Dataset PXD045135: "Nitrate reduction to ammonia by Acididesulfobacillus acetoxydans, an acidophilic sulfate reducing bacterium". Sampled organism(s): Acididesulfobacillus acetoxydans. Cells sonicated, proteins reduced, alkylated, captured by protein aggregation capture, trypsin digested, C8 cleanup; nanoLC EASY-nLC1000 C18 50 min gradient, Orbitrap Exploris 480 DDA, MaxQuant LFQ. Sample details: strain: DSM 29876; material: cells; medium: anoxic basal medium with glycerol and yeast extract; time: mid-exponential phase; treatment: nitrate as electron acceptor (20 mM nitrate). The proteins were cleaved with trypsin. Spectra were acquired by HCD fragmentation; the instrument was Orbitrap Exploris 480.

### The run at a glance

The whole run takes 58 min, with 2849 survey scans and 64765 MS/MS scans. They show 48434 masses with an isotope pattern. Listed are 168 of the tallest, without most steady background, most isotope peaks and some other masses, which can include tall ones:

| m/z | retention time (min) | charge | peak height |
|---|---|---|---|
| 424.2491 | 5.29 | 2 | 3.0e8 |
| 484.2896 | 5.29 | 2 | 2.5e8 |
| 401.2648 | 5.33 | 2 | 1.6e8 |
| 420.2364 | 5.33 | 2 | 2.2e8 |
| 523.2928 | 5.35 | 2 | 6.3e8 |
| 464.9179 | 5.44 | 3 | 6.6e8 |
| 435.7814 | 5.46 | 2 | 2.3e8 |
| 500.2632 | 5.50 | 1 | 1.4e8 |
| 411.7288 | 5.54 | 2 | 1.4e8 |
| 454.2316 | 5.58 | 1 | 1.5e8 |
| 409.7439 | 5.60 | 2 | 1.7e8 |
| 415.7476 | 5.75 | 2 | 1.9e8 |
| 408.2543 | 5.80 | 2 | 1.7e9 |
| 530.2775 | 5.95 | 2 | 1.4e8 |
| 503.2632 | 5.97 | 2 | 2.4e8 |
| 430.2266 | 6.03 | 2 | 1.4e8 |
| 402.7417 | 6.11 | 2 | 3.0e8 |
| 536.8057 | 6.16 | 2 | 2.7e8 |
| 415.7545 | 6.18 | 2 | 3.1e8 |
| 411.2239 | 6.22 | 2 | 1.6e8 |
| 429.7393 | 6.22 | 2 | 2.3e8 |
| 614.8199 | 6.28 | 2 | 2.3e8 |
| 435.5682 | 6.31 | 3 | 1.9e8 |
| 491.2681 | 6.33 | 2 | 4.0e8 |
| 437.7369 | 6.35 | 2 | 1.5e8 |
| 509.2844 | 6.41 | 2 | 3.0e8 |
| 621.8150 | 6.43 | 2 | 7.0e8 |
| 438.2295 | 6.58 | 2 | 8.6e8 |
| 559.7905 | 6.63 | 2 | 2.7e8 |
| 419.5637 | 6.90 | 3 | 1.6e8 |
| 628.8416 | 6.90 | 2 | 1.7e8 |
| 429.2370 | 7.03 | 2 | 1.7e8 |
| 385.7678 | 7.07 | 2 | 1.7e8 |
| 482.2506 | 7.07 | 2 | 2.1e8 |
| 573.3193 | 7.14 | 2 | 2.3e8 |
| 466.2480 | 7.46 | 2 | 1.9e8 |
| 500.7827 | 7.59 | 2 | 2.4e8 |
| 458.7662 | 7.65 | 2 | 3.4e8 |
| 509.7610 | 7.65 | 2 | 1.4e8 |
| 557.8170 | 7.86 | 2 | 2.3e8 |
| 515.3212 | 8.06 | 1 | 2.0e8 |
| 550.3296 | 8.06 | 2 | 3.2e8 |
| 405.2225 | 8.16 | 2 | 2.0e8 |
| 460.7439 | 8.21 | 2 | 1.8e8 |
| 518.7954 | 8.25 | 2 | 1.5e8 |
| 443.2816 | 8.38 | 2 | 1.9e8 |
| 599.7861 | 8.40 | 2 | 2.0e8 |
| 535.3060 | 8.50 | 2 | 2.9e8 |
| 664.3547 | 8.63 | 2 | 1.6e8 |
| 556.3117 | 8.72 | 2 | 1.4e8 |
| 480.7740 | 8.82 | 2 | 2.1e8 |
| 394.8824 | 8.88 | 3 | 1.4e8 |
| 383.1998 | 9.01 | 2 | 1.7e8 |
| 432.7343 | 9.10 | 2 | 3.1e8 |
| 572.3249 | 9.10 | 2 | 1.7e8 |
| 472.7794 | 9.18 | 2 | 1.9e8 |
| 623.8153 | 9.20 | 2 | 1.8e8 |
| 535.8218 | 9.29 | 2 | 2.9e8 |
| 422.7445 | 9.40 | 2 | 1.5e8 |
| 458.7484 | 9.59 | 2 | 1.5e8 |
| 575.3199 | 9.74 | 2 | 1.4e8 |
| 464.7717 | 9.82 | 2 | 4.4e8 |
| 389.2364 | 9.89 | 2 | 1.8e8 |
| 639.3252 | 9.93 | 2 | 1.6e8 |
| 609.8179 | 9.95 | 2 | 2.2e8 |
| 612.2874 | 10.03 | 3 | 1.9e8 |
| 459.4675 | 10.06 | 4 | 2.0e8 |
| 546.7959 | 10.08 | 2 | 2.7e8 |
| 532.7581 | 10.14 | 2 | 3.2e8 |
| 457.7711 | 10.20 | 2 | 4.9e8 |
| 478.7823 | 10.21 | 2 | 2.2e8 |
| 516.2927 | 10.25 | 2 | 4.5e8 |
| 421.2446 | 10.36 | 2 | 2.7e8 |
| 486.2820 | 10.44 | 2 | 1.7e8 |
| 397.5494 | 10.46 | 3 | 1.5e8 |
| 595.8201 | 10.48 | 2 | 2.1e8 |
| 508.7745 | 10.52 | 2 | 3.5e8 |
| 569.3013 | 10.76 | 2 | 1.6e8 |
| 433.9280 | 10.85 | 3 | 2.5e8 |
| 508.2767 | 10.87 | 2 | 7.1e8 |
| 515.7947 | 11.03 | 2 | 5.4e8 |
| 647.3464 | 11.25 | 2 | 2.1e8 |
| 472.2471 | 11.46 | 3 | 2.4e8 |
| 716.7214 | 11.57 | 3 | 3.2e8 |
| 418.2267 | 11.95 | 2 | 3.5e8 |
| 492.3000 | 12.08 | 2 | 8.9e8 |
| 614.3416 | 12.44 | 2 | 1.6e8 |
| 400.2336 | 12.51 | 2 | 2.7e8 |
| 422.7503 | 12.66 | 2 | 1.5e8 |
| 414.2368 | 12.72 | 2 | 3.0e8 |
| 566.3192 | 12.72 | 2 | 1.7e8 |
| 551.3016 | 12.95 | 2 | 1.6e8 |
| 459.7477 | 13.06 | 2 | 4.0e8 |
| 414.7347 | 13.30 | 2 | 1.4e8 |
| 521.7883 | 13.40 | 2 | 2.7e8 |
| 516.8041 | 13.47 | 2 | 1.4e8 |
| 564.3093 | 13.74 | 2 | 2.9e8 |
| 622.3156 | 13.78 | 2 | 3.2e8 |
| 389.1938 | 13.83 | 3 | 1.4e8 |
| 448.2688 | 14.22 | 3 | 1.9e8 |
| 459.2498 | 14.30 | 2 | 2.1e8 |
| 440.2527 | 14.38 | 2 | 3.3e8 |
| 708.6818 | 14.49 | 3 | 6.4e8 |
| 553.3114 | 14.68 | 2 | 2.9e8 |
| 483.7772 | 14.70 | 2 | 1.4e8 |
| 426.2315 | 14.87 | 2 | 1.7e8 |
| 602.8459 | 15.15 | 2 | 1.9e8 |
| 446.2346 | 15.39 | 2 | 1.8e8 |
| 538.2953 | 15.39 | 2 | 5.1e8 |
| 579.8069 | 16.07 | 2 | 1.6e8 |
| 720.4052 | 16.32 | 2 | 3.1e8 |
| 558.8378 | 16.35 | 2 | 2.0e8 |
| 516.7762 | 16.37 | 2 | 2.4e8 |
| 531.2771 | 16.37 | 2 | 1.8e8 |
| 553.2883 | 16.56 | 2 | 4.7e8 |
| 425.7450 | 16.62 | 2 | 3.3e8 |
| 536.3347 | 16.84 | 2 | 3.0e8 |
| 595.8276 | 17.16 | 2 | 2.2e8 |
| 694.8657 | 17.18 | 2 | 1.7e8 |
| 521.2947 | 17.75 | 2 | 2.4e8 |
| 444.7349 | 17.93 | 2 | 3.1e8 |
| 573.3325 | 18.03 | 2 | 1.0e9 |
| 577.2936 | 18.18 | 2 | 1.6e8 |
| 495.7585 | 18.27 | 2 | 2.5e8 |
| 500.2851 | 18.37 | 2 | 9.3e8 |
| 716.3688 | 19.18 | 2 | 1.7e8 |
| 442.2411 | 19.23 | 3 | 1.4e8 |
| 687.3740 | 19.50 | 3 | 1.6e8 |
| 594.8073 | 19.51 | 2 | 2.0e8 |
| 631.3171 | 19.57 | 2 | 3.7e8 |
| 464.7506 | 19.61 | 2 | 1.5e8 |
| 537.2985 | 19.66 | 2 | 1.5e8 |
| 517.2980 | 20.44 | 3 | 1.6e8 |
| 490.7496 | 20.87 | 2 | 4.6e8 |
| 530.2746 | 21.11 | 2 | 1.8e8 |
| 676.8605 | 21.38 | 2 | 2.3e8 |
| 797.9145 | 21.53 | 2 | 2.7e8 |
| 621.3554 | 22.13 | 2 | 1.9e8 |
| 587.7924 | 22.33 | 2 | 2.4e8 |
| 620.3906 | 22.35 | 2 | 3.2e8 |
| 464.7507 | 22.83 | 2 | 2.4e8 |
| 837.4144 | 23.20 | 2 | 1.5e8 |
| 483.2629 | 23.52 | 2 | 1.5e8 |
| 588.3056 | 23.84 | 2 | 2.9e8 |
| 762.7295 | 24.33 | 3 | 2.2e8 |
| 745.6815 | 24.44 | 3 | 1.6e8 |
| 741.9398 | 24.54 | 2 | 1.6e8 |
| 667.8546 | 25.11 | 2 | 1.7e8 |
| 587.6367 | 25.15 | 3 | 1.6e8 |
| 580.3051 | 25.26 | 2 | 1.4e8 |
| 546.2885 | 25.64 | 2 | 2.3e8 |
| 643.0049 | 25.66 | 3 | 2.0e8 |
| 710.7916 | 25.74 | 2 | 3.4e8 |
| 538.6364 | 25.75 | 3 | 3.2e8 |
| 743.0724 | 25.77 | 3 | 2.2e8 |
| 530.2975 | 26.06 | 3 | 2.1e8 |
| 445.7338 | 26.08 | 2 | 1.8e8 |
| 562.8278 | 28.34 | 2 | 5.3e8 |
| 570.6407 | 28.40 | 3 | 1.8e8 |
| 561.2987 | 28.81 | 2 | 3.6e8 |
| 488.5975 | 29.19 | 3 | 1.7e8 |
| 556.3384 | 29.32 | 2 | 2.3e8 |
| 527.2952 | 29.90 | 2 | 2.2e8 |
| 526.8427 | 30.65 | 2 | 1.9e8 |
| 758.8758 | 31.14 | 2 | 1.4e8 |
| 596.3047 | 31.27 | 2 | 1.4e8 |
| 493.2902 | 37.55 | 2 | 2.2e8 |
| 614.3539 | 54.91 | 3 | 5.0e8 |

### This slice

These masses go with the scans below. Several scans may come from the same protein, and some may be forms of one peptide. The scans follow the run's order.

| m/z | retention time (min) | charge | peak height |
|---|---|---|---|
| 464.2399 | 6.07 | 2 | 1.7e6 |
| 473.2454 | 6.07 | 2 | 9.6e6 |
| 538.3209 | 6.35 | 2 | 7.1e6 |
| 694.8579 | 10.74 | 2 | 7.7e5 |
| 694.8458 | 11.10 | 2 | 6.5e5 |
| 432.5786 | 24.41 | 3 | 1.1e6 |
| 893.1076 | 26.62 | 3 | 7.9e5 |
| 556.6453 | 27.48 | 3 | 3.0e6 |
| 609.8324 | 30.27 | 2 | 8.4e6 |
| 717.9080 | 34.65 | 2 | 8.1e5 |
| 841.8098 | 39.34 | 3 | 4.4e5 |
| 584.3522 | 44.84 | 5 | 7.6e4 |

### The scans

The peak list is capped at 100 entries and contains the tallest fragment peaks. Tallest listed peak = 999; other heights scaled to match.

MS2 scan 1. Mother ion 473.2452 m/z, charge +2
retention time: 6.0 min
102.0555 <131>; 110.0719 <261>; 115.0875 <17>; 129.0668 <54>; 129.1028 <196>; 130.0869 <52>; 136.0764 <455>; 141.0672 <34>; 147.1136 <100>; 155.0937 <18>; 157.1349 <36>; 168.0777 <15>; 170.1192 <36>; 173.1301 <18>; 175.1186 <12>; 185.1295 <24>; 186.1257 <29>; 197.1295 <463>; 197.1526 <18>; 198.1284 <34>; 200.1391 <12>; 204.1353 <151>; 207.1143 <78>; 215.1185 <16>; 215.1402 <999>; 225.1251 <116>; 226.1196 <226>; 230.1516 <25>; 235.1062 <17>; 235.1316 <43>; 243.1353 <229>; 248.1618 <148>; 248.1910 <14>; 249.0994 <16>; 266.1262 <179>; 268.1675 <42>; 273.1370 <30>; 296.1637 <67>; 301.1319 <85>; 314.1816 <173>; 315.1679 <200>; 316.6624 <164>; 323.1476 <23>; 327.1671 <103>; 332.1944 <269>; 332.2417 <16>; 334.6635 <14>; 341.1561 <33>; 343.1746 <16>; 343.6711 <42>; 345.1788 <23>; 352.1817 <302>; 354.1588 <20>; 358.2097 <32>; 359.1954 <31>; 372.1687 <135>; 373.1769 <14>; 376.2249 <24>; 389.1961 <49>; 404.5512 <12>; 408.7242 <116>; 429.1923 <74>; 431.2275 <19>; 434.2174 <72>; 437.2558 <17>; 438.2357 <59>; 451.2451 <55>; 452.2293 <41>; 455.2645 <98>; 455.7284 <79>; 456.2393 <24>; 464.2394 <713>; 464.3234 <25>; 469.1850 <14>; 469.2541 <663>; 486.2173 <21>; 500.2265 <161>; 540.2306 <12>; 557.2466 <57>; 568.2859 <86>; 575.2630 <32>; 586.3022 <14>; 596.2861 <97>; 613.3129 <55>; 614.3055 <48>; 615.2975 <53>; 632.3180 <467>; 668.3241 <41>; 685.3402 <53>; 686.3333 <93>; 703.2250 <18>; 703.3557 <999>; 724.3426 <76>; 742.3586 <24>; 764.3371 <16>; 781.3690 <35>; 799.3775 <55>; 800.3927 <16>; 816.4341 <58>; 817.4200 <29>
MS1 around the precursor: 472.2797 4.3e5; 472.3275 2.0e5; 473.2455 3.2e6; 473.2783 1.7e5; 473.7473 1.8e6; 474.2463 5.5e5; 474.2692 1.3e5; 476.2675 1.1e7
Peak labels:
* 147.1136 = y1
* 204.1353 = y2
* 332.1944 = y3
* 469.2541 = y4
* 235.1316 = y4++
* 632.3180 = y5
* 316.6624 = y5++
* 703.3557 = y6
* 352.1817 = y6++
* 816.4341 = y7
* 408.7242 = y7++
* 243.1353 = b2
* 742.3586 = b6
* 799.3775 = b7
* 129.1028 = y1-H2O
* 130.0869 = y1-NH3
* 186.1257 = y2-H2O
* 314.1816 = y3-H2O
* 315.1679 = y3-NH3
* 451.2451 = y4-H2O
* 452.2293 = y4-NH3
* 615.2975 = y5-NH3
* 686.3333 = y6-NH3
* 343.6711 = y6-NH3++
* 225.1251 = b2-H2O
* 296.1637 = b3-H2O
* 596.2861 = b5-H2O
* 724.3426 = b6-H2O
* 781.3690 = b7-H2O
* 102.0555 = a1
* 215.1402 = a2
* 464.2394 = parent-H2O++
* 157.1349 = internal-LA-CO
* 185.1295 = internal-LA
* 266.1262 = internal-HQ
* 273.1370 = internal-YH-CO
* 301.1319 = internal-YH
* 323.1476 = internal-HQG
* 372.1687 = internal-AYH
* 429.1923 = internal-YHQ
* 500.2265 = internal-AYHQ
* 110.0719 = Imm-H
* 136.0764 = Imm-Y
Sequence: ELAYHQGK (prob. 99%)
From: Peptide chain release factor 2 (prfB, A0A8S0Y1N3)

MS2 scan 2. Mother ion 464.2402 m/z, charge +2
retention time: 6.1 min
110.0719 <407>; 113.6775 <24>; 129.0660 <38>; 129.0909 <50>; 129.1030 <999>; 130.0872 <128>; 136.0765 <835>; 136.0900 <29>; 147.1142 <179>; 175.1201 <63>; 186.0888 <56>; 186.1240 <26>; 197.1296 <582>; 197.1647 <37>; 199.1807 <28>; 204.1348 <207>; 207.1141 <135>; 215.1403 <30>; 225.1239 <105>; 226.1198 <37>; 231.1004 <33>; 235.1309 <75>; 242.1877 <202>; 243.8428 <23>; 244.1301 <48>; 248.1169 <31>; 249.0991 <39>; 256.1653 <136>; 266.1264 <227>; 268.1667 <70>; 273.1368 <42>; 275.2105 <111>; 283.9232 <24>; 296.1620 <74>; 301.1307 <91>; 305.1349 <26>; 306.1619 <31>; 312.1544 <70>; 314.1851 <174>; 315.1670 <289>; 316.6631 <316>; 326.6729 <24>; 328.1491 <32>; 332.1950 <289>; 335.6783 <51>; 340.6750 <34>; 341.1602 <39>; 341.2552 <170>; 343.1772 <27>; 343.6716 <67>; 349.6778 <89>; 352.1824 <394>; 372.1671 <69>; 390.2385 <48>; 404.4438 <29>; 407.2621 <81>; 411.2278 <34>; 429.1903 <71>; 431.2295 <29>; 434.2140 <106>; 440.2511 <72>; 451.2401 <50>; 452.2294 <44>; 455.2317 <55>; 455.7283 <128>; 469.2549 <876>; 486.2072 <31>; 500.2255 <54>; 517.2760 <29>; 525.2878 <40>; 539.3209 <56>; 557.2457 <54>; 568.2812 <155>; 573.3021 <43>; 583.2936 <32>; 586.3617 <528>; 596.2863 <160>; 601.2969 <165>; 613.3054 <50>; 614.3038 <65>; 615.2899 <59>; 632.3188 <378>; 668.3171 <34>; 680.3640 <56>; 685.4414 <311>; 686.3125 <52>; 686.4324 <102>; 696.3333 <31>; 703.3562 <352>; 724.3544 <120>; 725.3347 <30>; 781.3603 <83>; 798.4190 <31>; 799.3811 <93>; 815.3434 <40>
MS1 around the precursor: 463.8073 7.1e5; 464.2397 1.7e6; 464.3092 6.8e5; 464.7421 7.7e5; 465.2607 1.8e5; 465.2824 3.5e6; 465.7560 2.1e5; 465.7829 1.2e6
Relative to scan 1, this peptide measures about 18.01 Da lighter. Recurring here: scan 1's y2, y3, y4, y4++, y5, y5++, y6 and y6++. Shifted by that mass: that scan's b2 to 225.1239, b7 to 781.3603.
Peak labels:
* 147.1142 = y1
* 204.1348 = y2
* 332.1950 = y3
* 469.2549 = y4
* 235.1309 = y4++
* 632.3188 = y5
* 316.6631 = y5++
* 703.3562 = y6
* 352.1824 = y6++
* 225.1239 = b2
* 296.1620 = b3
* 596.2863 = b5
* 781.3603 = b7
* 129.1030 = y1-H2O
* 130.0872 = y1-NH3
* 186.1240 = y2-H2O
* 314.1851 = y3-H2O
* 315.1670 = y3-NH3
* 452.2294 = y4-NH3
* 615.2899 = y5-NH3
* 343.6716 = y6-NH3++
* 207.1141 = b2-H2O
* 197.1296 = a2
* 268.1667 = a3
* 455.2317 = parent-H2O++
* 455.7283 = parent-NH3++
* 186.0888 = internal-QG
* 266.1264 = internal-HQ
* 273.1368 = internal-YH-CO
* 301.1307 = internal-YH
* 372.1671 = internal-AYH
* 429.1903 = internal-YHQ
* 500.2255 = internal-AYHQ
* 110.0719 = Imm-H
* 136.0765 = Imm-Y
Sequence: (pyro)-ELAYHQGK (prob. 70%)
From: Peptide chain release factor 2 (prfB, A0A8S0Y1N3), if the peptide is right

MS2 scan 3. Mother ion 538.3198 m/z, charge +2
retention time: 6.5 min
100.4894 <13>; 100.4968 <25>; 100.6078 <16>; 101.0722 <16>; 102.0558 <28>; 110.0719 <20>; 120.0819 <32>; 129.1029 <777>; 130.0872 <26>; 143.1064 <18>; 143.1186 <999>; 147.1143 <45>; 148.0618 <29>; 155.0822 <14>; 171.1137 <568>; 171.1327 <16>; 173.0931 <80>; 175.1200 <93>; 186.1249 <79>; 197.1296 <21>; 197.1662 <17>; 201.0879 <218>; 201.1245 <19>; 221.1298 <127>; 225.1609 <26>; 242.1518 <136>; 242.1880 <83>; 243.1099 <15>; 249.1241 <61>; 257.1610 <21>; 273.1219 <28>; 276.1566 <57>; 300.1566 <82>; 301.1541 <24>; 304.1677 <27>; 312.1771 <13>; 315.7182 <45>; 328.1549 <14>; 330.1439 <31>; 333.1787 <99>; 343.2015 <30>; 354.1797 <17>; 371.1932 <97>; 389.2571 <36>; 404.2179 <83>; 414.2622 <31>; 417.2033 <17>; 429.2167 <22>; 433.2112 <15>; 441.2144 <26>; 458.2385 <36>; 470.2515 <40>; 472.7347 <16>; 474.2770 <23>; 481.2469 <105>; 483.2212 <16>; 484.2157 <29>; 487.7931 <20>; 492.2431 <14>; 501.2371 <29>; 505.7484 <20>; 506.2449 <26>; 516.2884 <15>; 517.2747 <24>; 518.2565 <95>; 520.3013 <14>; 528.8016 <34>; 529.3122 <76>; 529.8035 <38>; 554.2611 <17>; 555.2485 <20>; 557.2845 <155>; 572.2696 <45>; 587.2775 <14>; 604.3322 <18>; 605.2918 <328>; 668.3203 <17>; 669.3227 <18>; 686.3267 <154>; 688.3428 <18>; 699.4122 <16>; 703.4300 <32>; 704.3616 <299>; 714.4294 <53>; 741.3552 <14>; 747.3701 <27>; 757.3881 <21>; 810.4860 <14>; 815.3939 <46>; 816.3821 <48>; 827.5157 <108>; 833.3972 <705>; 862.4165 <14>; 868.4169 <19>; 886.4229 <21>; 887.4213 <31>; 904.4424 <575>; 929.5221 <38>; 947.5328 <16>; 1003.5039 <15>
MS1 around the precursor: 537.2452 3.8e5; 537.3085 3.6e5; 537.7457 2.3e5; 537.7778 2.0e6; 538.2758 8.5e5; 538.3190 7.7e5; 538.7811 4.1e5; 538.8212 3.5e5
Peak labels:
* 147.1143 = y1
* 276.1566 = y2
* 714.4294 = y6
* 827.5157 = y7
* 414.2622 = y7++
* 487.7931 = y8++
* 249.1241 = b2
* 703.4300 = b6
* 929.5221 = b8
* 129.1029 = y1-H2O
* 130.0872 = y1-NH3
* 242.1518 = y4-H2O++
* 810.4860 = y7-NH3
* 221.1298 = a2
* 529.3122 = parent-H2O++
* 529.8035 = parent-NH3++
* 102.0558 = Imm-E
* 120.0819 = Imm-F
Sequence: TFLGRKPEK (prob. 90%)
From: glutamate synthase (NADPH) (DEACI_1341, A0A8S0W2H4)
Probably co-isolated: AVAEVSNAGKE/2 at m/z 537.78, with y1 148.0618, b2 171.1137, y3 333.1787, b4 371.1932, y4 404.2179, y5 518.2565, y6 605.2918, y7 704.3616, y9 904.4424, y10 1003.5039

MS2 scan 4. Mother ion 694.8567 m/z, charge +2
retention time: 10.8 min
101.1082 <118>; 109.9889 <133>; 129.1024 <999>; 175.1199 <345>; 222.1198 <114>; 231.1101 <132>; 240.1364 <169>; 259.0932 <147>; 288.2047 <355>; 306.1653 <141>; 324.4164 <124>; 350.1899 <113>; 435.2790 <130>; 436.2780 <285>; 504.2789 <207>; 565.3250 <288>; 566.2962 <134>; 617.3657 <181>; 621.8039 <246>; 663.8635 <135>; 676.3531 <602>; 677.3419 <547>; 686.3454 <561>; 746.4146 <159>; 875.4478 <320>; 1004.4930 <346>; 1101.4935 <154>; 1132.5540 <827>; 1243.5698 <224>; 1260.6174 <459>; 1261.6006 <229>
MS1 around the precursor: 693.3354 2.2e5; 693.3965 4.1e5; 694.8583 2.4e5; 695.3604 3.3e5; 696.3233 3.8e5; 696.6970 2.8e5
Peak labels:
* 175.1199 = y1
* 288.2047 = y2
* 504.2789 = y4
* 617.3657 = y5
* 746.4146 = y6
* 875.4478 = y7
* 1004.4930 = y8
* 1132.5540 = y9
* 1260.6174 = y10
* 1243.5698 = y10-NH3
* 621.8039 = y10-H2O++
* 240.1364 = b2-NH3
* 101.1082 = a1
* 686.3454 = parent-NH3++
* 259.0932 = internal-EE
Sequence: KQQEEEISEIR (prob. 99%)
From: Peptide chain release factor 2 (prfB, A0A8S0Y1N3)

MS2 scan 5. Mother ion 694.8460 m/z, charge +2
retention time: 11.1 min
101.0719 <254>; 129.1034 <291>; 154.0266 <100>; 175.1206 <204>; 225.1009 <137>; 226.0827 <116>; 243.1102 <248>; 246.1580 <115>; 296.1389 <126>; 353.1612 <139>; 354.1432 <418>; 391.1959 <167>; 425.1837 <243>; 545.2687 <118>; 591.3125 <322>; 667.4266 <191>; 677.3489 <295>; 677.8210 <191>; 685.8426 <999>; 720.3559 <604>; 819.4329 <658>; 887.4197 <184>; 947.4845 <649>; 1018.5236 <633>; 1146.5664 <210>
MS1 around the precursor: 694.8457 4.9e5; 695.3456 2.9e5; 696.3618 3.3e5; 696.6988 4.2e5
Peak labels:
* 175.1206 = y1
* 391.1959 = y3
* 591.3125 = y5
* 720.3559 = y6
* 819.4329 = y7
* 947.4845 = y8
* 1018.5236 = y9
* 243.1102 = b2
* 225.1009 = b2-H2O
* 226.0827 = b2-NH3
* 353.1612 = b3-H2O
* 354.1432 = b3-NH3
* 425.1837 = b4-NH3
* 101.0719 = a1
* 685.8426 = parent-H2O++
Sequence: QNQAQVESLSER (prob. 99%)
From: Stage 0 sporulation protein A homolog (DEACI_0567, A0A8S0XBP4)

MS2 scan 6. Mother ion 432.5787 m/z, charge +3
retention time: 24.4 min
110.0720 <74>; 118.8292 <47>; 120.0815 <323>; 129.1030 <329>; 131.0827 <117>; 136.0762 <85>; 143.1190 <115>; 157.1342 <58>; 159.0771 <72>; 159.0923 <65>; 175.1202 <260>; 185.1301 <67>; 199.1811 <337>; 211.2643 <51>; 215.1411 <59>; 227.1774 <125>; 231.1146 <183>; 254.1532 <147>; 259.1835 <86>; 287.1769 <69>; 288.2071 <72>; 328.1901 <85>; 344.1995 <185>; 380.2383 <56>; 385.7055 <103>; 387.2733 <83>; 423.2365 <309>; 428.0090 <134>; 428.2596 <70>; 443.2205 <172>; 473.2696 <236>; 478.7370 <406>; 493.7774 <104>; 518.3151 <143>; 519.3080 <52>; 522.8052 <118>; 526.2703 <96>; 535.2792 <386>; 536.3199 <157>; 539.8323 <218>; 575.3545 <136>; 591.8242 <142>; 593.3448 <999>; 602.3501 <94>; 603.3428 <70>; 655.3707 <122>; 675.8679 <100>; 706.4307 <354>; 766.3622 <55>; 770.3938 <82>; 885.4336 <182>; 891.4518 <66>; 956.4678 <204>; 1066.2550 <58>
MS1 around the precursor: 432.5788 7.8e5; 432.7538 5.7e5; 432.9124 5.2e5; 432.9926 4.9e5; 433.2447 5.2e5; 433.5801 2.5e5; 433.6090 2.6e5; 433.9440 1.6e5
Peak labels:
* 175.1202 = y1
* 288.2071 = y2
* 387.2733 = y3
* 518.3151 = y4
* 655.3707 = y5
* 328.1901 = y5++
* 770.3938 = y6
* 385.7055 = y6++
* 885.4336 = y7
* 443.2205 = y7++
* 956.4678 = y8
* 478.7370 = y8++
* 535.2792 = y9++
* 591.8242 = y10++
* 227.1774 = b2
* 526.2703 = y9-H2O++
* 891.4518 = b8-H2O
* 199.1811 = a2
* 344.1995 = internal-MVL
* 110.0720 = Imm-H
Sequence: ILLADDHMVLR (prob. 99%)
From: Stage 0 sporulation protein A homolog (DEACI_0567, A0A8S0XBP4)
Probably co-isolated: GTLGIFTR/2 at m/z 432.75, with b2 159.0771, y3 423.2365, y4 536.3199, y5 593.3448, y6 706.4307

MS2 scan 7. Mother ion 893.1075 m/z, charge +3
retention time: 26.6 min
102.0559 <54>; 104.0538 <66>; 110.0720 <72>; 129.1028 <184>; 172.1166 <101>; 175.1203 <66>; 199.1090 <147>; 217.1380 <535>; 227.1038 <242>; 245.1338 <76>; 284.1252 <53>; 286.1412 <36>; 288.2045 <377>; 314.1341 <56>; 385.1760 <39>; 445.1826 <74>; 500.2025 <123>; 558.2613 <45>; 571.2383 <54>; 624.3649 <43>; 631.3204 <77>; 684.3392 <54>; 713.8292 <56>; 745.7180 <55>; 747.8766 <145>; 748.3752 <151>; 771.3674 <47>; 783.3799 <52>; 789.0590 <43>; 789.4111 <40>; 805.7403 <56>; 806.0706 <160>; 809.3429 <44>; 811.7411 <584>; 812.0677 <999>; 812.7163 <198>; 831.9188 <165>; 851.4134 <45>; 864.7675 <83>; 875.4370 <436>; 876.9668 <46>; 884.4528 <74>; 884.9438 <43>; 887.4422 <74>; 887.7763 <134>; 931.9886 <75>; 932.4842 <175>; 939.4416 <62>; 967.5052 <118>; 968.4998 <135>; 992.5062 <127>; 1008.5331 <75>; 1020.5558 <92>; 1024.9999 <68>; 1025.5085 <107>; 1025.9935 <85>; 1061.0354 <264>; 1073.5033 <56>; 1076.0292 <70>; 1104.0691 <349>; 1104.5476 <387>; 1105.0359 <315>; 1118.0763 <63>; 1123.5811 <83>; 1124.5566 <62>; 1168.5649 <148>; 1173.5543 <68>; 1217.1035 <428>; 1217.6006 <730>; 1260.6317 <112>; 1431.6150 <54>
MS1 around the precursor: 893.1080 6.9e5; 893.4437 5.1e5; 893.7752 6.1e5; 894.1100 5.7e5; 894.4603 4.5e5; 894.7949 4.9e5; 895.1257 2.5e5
Peak labels:
* 175.1203 = y1
* 288.2045 = y2
* 1008.5331 = y8
* 1123.5811 = y9
* 1260.6317 = y10
* 747.8766 = y12++
* 783.3799 = y13++
* 831.9188 = y14++
* 875.4370 = y15++
* 931.9886 = y16++
* 967.5052 = y17++
* 1024.9999 = y18++
* 1104.0691 = y20++
* 1168.5649 = y21++
* 1217.1035 = y22++
* 245.1338 = b2
* 1073.5033 = b20++
* 217.1380 = a2
* 887.4422 = parent-NH3+++
* 284.1252 = internal-PEG
* 385.1760 = internal-PEGT
* 500.2025 = internal-PEGTD
* 571.2383 = internal-PEGTDA
* 102.0559 = Imm-E
* 104.0538 = Imm-M
* 110.0720 = Imm-H
* 748.3752 = y12++ iso1
* 887.7763 = parent-NH3+++ iso1
* 1025.5085 = y18++ iso1
* 1217.6006 = y22++ iso1
Sequence: MIPEGTDAISPAPHHDIYSIEDLR (prob. 99%)
From: glutamate synthase (NADPH) (DEACI_1341, A0A8S0W2H4)

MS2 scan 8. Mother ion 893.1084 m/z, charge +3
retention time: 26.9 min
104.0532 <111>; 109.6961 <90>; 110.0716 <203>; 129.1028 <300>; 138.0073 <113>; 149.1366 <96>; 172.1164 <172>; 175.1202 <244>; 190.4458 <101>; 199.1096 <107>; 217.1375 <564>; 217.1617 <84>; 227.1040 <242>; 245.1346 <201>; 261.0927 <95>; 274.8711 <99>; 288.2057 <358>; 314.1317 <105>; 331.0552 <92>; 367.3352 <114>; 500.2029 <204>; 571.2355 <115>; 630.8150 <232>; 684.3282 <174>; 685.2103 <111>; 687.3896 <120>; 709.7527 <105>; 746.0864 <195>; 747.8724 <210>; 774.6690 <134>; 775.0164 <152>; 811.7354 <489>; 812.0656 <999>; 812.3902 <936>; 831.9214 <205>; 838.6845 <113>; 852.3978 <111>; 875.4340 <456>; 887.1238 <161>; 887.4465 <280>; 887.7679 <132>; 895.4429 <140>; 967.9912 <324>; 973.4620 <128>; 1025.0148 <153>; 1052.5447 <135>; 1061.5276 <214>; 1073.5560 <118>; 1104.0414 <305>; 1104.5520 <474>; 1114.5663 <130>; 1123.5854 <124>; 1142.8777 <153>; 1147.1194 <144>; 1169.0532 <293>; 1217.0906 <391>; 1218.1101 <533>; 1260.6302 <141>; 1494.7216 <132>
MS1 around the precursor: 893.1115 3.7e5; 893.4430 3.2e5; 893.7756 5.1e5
The same precursor as scan 7 and at about the same time. Shared peaks include scan 7's y2, y9, y10, y12++, y14++, y15++, y18++ and y22++.
Peak labels:
* 175.1202 = y1
* 288.2057 = y2
* 895.4429 = y7
* 1123.5854 = y9
* 1260.6302 = y10
* 630.8150 = y10++
* 1494.7216 = y12
* 747.8724 = y12++
* 831.9214 = y14++
* 875.4340 = y15++
* 1025.0148 = y18++
* 1104.0414 = y20++
* 1217.0906 = y22++
* 811.7354 = y22+++
* 245.1346 = b2
* 973.4620 = b18++
* 217.1375 = a2
* 500.2029 = internal-PEGTD
* 571.2355 = internal-PEGTDA
* 104.0532 = Imm-M
* 110.0716 = Imm-H
* 812.0656 = y22+++ iso1
* 1104.5520 = y20++ iso1
Sequence: MIPEGTDAISPAPHHDIYSIEDLR (prob. 99%)
From: glutamate synthase (NADPH) (DEACI_1341, A0A8S0W2H4)

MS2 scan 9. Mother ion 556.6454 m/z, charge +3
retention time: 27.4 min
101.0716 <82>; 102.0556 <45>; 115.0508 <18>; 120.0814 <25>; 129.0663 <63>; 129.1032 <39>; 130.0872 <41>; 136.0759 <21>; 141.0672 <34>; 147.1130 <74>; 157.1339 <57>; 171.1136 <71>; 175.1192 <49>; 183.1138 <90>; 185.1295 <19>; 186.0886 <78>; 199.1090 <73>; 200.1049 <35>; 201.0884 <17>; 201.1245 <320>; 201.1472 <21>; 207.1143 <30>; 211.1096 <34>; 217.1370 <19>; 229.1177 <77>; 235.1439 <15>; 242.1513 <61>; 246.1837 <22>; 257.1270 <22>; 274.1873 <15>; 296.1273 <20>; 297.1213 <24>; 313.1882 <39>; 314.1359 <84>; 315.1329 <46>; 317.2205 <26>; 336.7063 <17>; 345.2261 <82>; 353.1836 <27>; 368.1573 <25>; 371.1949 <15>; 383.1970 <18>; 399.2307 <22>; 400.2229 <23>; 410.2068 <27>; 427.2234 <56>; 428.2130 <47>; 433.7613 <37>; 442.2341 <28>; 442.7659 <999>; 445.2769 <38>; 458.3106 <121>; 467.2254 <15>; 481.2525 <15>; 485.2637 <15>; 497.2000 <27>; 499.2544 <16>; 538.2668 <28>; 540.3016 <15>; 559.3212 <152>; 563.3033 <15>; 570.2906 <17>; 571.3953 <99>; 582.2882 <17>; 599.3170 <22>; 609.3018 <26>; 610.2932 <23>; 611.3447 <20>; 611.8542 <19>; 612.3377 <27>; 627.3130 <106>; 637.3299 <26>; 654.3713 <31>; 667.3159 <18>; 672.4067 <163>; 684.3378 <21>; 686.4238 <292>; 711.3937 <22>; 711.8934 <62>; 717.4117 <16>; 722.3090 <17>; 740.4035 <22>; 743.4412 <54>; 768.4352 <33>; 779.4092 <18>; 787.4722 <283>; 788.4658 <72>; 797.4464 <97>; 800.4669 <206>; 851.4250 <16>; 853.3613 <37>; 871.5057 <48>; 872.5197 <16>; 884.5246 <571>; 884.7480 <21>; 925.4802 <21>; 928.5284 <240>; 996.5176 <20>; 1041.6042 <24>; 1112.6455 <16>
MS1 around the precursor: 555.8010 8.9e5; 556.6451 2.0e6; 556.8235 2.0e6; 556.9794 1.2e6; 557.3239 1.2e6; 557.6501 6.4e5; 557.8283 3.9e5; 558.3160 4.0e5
Peak labels:
* 147.1130 = y1
* 246.1837 = y2
* 317.2205 = y3
* 445.2769 = y4
* 559.3212 = y5
* 672.4067 = y6
* 336.7063 = y6++
* 743.4412 = y7
* 800.4669 = y8
* 871.5057 = y9
* 928.5284 = y10
* 1041.6042 = y11
* 1112.6455 = y12
* 115.0508 = b2
* 186.0886 = b3
* 315.1329 = b4
* 428.2130 = b5
* 627.3130 = b7
* 740.4035 = b8
* 925.4802 = b11
* 996.5176 = b12
* 129.1032 = y1-H2O
* 130.0872 = y1-NH3
* 612.3377 = y13-NH3++
* 768.4352 = y16-H2O++
* 797.4464 = y17-NH3++
* 297.1213 = b4-H2O
* 410.2068 = b5-H2O
* 538.2668 = b6-H2O
* 609.3018 = b7-H2O
* 610.2932 = b7-NH3
* 779.4092 = b9-H2O
* 851.4250 = b10-NH3
* 400.2229 = a5
* 599.3170 = a7
* 200.1049 = internal-AGA
* 242.1513 = internal-AIG
* 257.1270 = internal-GAGA
* 313.1882 = internal-LQA
* 353.1836 = internal-ELQ-H2O
* 371.1949 = internal-ELQ
* 442.2341 = internal-AELQ
* 101.0716 = Imm-Q
* 102.0556 = Imm-E
Sequence: GGAELQAIGAGALNQAVK (prob. 99%)
From: Sporulation stage V, protein S (DEACI_0364, A0A8S0W9C6)
Probably co-isolated: EVPTDLLAVR/2 at m/z 556.82, with y1 175.1192, b2 229.1177, y2 274.1873, y3 345.2261, b4 427.2234, y4 458.3106, y5 571.3953, y6 686.4238, y7 787.4722, y8 884.5246

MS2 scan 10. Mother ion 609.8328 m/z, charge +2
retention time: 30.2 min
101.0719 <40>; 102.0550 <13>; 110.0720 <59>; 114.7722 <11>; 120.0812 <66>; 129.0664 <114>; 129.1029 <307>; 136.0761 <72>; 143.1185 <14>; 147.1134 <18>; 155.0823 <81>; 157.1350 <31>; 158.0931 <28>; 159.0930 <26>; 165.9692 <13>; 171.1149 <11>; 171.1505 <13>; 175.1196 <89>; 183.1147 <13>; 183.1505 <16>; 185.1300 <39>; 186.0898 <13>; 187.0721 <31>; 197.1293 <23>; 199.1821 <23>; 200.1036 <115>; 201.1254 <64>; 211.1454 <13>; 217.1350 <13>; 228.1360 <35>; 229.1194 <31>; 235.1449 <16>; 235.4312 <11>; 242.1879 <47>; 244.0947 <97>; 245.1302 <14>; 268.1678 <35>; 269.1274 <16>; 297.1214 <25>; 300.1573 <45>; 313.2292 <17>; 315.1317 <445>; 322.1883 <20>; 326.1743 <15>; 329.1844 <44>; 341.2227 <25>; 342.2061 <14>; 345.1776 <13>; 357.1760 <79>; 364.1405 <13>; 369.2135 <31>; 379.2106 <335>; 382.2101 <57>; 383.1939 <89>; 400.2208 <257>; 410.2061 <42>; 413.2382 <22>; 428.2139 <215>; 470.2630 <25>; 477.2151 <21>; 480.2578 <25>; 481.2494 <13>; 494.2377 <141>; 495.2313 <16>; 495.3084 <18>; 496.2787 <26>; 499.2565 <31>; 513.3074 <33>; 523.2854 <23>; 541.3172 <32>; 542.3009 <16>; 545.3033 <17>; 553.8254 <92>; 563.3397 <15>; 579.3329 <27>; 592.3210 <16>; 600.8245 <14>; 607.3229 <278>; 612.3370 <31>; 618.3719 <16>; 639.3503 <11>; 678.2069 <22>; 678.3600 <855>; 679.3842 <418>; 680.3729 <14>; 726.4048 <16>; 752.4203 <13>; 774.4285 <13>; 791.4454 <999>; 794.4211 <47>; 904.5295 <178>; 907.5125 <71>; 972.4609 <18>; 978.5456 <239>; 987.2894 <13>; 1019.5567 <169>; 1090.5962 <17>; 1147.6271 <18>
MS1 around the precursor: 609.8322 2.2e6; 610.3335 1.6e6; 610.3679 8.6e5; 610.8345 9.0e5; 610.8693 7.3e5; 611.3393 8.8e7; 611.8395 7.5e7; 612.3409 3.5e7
Peak labels:
* 175.1196 = y1
* 322.1883 = y2
* 379.2106 = y3
* 494.2377 = y4
* 607.3229 = y5
* 678.3600 = y6
* 791.4454 = y7
* 904.5295 = y8
* 1019.5567 = y9
* 1090.5962 = y10
* 129.0664 = b2
* 200.1036 = b3
* 315.1317 = b4
* 428.2139 = b5
* 612.3370 = b7
* 158.0931 = y1-NH3
* 477.2151 = y4-NH3
* 297.1214 = b4-H2O
* 410.2061 = b5-H2O
* 523.2854 = b6-H2O
* 101.0719 = a2
* 400.2208 = a5
* 600.8245 = parent-H2O++
* 157.1350 = internal-IA-CO
* 185.1300 = internal-IA
* 187.0721 = internal-AD
* 201.1254 = internal-DI-CO
* 229.1194 = internal-DI
* 244.0947 = internal-GAD
* 300.1573 = internal-ADI
* 342.2061 = internal-DII
* 357.1760 = internal-GADI
* 413.2382 = internal-ADII
* 120.0812 = Imm-F
Sequence: AGADIIAIDGFR (prob. 99%)
From: glutamate synthase (NADPH) (DEACI_1341, A0A8S0W2H4)

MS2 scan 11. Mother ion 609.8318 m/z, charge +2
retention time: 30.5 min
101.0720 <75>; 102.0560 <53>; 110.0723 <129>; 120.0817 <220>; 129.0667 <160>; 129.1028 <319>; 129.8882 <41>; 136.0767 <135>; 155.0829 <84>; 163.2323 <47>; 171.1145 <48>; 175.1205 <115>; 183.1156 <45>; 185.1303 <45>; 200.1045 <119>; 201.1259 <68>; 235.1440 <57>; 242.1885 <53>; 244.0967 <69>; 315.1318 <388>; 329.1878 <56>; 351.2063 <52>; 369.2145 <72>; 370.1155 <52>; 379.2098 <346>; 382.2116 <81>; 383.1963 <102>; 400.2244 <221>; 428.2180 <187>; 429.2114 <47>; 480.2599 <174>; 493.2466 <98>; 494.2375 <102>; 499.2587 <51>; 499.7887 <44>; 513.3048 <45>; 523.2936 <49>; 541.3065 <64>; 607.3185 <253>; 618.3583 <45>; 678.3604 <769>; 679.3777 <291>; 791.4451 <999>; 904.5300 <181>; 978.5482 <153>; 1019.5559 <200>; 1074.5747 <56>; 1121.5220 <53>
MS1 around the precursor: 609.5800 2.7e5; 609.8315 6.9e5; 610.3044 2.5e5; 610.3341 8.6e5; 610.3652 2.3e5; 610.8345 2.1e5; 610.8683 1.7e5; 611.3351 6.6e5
Same precursor as scan 10 and at about the same time. Recurring here: that scan's y1, y3, y4, y5, y6, y7, y8 and y9.
Peak labels:
* 175.1205 = y1
* 379.2098 = y3
* 494.2375 = y4
* 607.3185 = y5
* 678.3604 = y6
* 791.4451 = y7
* 904.5300 = y8
* 1019.5559 = y9
* 129.0667 = b2
* 200.1045 = b3
* 315.1318 = b4
* 428.2180 = b5
* 541.3065 = b6
* 523.2936 = b6-H2O
* 101.0720 = a2
* 400.2244 = a5
* 513.3048 = a6
* 185.1303 = internal-IA
* 120.0817 = Imm-F
Sequence: AGADIIAIDGFR (prob. 99%)
From: glutamate synthase (NADPH) (DEACI_1341, A0A8S0W2H4)

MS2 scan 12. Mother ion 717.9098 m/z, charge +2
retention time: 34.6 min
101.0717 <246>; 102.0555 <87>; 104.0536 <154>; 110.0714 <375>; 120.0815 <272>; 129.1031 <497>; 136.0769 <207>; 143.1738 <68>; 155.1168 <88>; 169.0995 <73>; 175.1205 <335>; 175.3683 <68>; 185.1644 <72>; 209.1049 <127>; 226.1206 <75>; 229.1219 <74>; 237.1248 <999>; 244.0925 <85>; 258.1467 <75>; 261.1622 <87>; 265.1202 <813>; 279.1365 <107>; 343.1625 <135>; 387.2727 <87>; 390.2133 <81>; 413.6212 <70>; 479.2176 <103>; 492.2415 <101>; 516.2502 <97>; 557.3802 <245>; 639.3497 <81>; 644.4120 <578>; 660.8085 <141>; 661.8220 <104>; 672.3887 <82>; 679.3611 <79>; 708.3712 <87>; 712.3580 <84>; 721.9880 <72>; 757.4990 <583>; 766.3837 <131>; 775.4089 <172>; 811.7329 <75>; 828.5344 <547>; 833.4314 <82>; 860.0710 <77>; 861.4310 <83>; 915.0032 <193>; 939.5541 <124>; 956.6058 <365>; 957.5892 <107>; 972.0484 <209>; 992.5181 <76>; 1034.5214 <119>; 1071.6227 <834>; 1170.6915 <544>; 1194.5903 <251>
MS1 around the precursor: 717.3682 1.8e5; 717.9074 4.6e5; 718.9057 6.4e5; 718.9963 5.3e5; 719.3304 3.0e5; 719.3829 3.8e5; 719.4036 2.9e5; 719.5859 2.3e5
Peak labels:
* 175.1205 = y1
* 387.2727 = y3
* 557.3802 = y5
* 644.4120 = y6
* 757.4990 = y7
* 828.5344 = y8
* 1071.6227 = y10
* 1170.6915 = y11
* 265.1202 = b2
* 479.2176 = b4
* 237.1248 = a2
* 244.0925 = internal-DQ
* 258.1467 = internal-LSG
* 343.1625 = internal-VDQ
* 101.0717 = Imm-Q
* 136.0769 = Imm-Y
Sequence: TYVDQALSGILVR (prob. 99%)
From: Stage 0 sporulation protein A homolog (DEACI_0567, A0A8S0XBP4)

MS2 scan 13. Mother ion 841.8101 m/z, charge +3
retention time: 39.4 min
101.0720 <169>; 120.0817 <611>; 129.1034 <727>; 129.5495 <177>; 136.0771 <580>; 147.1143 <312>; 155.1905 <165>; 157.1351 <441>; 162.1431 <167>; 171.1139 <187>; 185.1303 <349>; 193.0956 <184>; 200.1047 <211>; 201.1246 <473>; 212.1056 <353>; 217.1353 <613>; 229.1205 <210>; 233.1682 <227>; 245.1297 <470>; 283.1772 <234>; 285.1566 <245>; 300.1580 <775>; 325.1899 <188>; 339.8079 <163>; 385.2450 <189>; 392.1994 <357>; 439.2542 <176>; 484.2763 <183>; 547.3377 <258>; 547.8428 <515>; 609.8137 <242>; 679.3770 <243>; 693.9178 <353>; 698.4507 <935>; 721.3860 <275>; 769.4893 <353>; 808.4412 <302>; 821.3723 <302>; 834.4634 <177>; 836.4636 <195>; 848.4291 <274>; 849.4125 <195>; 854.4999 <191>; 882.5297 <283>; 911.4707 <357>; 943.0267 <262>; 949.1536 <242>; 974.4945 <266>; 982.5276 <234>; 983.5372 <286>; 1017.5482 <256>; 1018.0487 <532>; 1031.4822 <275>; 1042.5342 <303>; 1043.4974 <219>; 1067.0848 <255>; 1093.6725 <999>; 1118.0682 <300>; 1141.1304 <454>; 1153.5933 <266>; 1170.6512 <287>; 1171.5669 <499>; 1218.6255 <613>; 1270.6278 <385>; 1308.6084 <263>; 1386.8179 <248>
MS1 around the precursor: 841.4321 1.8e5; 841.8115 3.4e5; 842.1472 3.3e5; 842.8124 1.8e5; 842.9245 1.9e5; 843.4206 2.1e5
Peak labels:
* 147.1143 = y1
* 698.4507 = y6
* 769.4893 = y7
* 385.2450 = y7++
* 1093.6725 = y10
* 547.3377 = y10++
* 185.1303 = b2
* 300.1580 = b3
* 484.2763 = b5
* 129.1034 = y1-H2O
* 679.3770 = b7-H2O
* 157.1351 = a2
* 285.1566 = internal-AVN
* 325.1899 = internal-PNL
* 101.0720 = Imm-Q
* 136.0771 = Imm-Y
Sequence: LADIAVNKGWYAQPNLAPLDLLK (prob. 90%)
From: Coat F domain (DEACI_0529, A0A8S0XVG3)

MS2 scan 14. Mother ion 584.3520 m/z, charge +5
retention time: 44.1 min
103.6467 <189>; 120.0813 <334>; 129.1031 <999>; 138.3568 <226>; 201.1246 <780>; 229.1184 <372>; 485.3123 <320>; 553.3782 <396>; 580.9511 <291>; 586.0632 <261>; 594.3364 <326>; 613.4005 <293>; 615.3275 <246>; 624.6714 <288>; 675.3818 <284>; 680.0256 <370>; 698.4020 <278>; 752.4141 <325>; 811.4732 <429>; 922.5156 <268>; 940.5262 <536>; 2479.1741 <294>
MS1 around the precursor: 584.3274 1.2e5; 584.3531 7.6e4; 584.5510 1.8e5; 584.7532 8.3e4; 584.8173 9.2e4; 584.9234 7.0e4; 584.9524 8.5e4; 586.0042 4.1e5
Peak labels: none made
Sequence: not identified

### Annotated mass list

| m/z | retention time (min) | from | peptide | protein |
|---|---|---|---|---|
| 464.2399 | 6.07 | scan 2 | (pyro)-ELAYHQGK (uncertain) | prfB, if the peptide is right |
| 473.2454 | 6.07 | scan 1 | ELAYHQGK | prfB |
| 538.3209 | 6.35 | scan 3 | TFLGRKPEK | glutamate synthase (NADPH) (A0A8S0W2H4) |
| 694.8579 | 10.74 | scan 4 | KQQEEEISEIR | prfB |
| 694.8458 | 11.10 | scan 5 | QNQAQVESLSER | Stage 0 sporulation protein A homolog (A0A8S0XBP4) |
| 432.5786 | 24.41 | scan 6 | ILLADDHMVLR | Stage 0 sporulation protein A homolog (A0A8S0XBP4) |
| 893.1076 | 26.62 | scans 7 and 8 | MIPEGTDAISPAPHHDIYSIEDLR | glutamate synthase (NADPH) (A0A8S0W2H4) |
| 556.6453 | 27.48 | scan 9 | GGAELQAIGAGALNQAVK | Sporulation stage V, protein S (A0A8S0W9C6) |
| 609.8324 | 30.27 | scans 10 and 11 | AGADIIAIDGFR | glutamate synthase (NADPH) (A0A8S0W2H4) |
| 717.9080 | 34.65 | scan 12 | TYVDQALSGILVR | Stage 0 sporulation protein A homolog (A0A8S0XBP4) |
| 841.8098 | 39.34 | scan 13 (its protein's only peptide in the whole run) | LADIAVNKGWYAQPNLAPLDLLK | Coat F domain (A0A8S0XVG3) (rests on one peptide) |
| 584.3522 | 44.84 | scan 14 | no label | - |

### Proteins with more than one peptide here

- Scans 1 and 4: 2 peptides of Peptide chain release factor 2 (prfB, A0A8S0Y1N3). These scans cover residues 23-30 and 265-275 of its 333 residues. Scan 2 may belong here too.
- Scans 3, 7, 8, 10 and 11: 3 peptides of glutamate synthase (NADPH) (DEACI_1341, A0A8S0W2H4). These scans cover residues 138-146, 267-290 and 326-337 of its 500 residues.
- Scans 5, 6 and 12: 3 peptides of Stage 0 sporulation protein A homolog (DEACI_0567, A0A8S0XBP4). These scans cover residues 6-16, 125-137 and 147-158 of its 222 residues.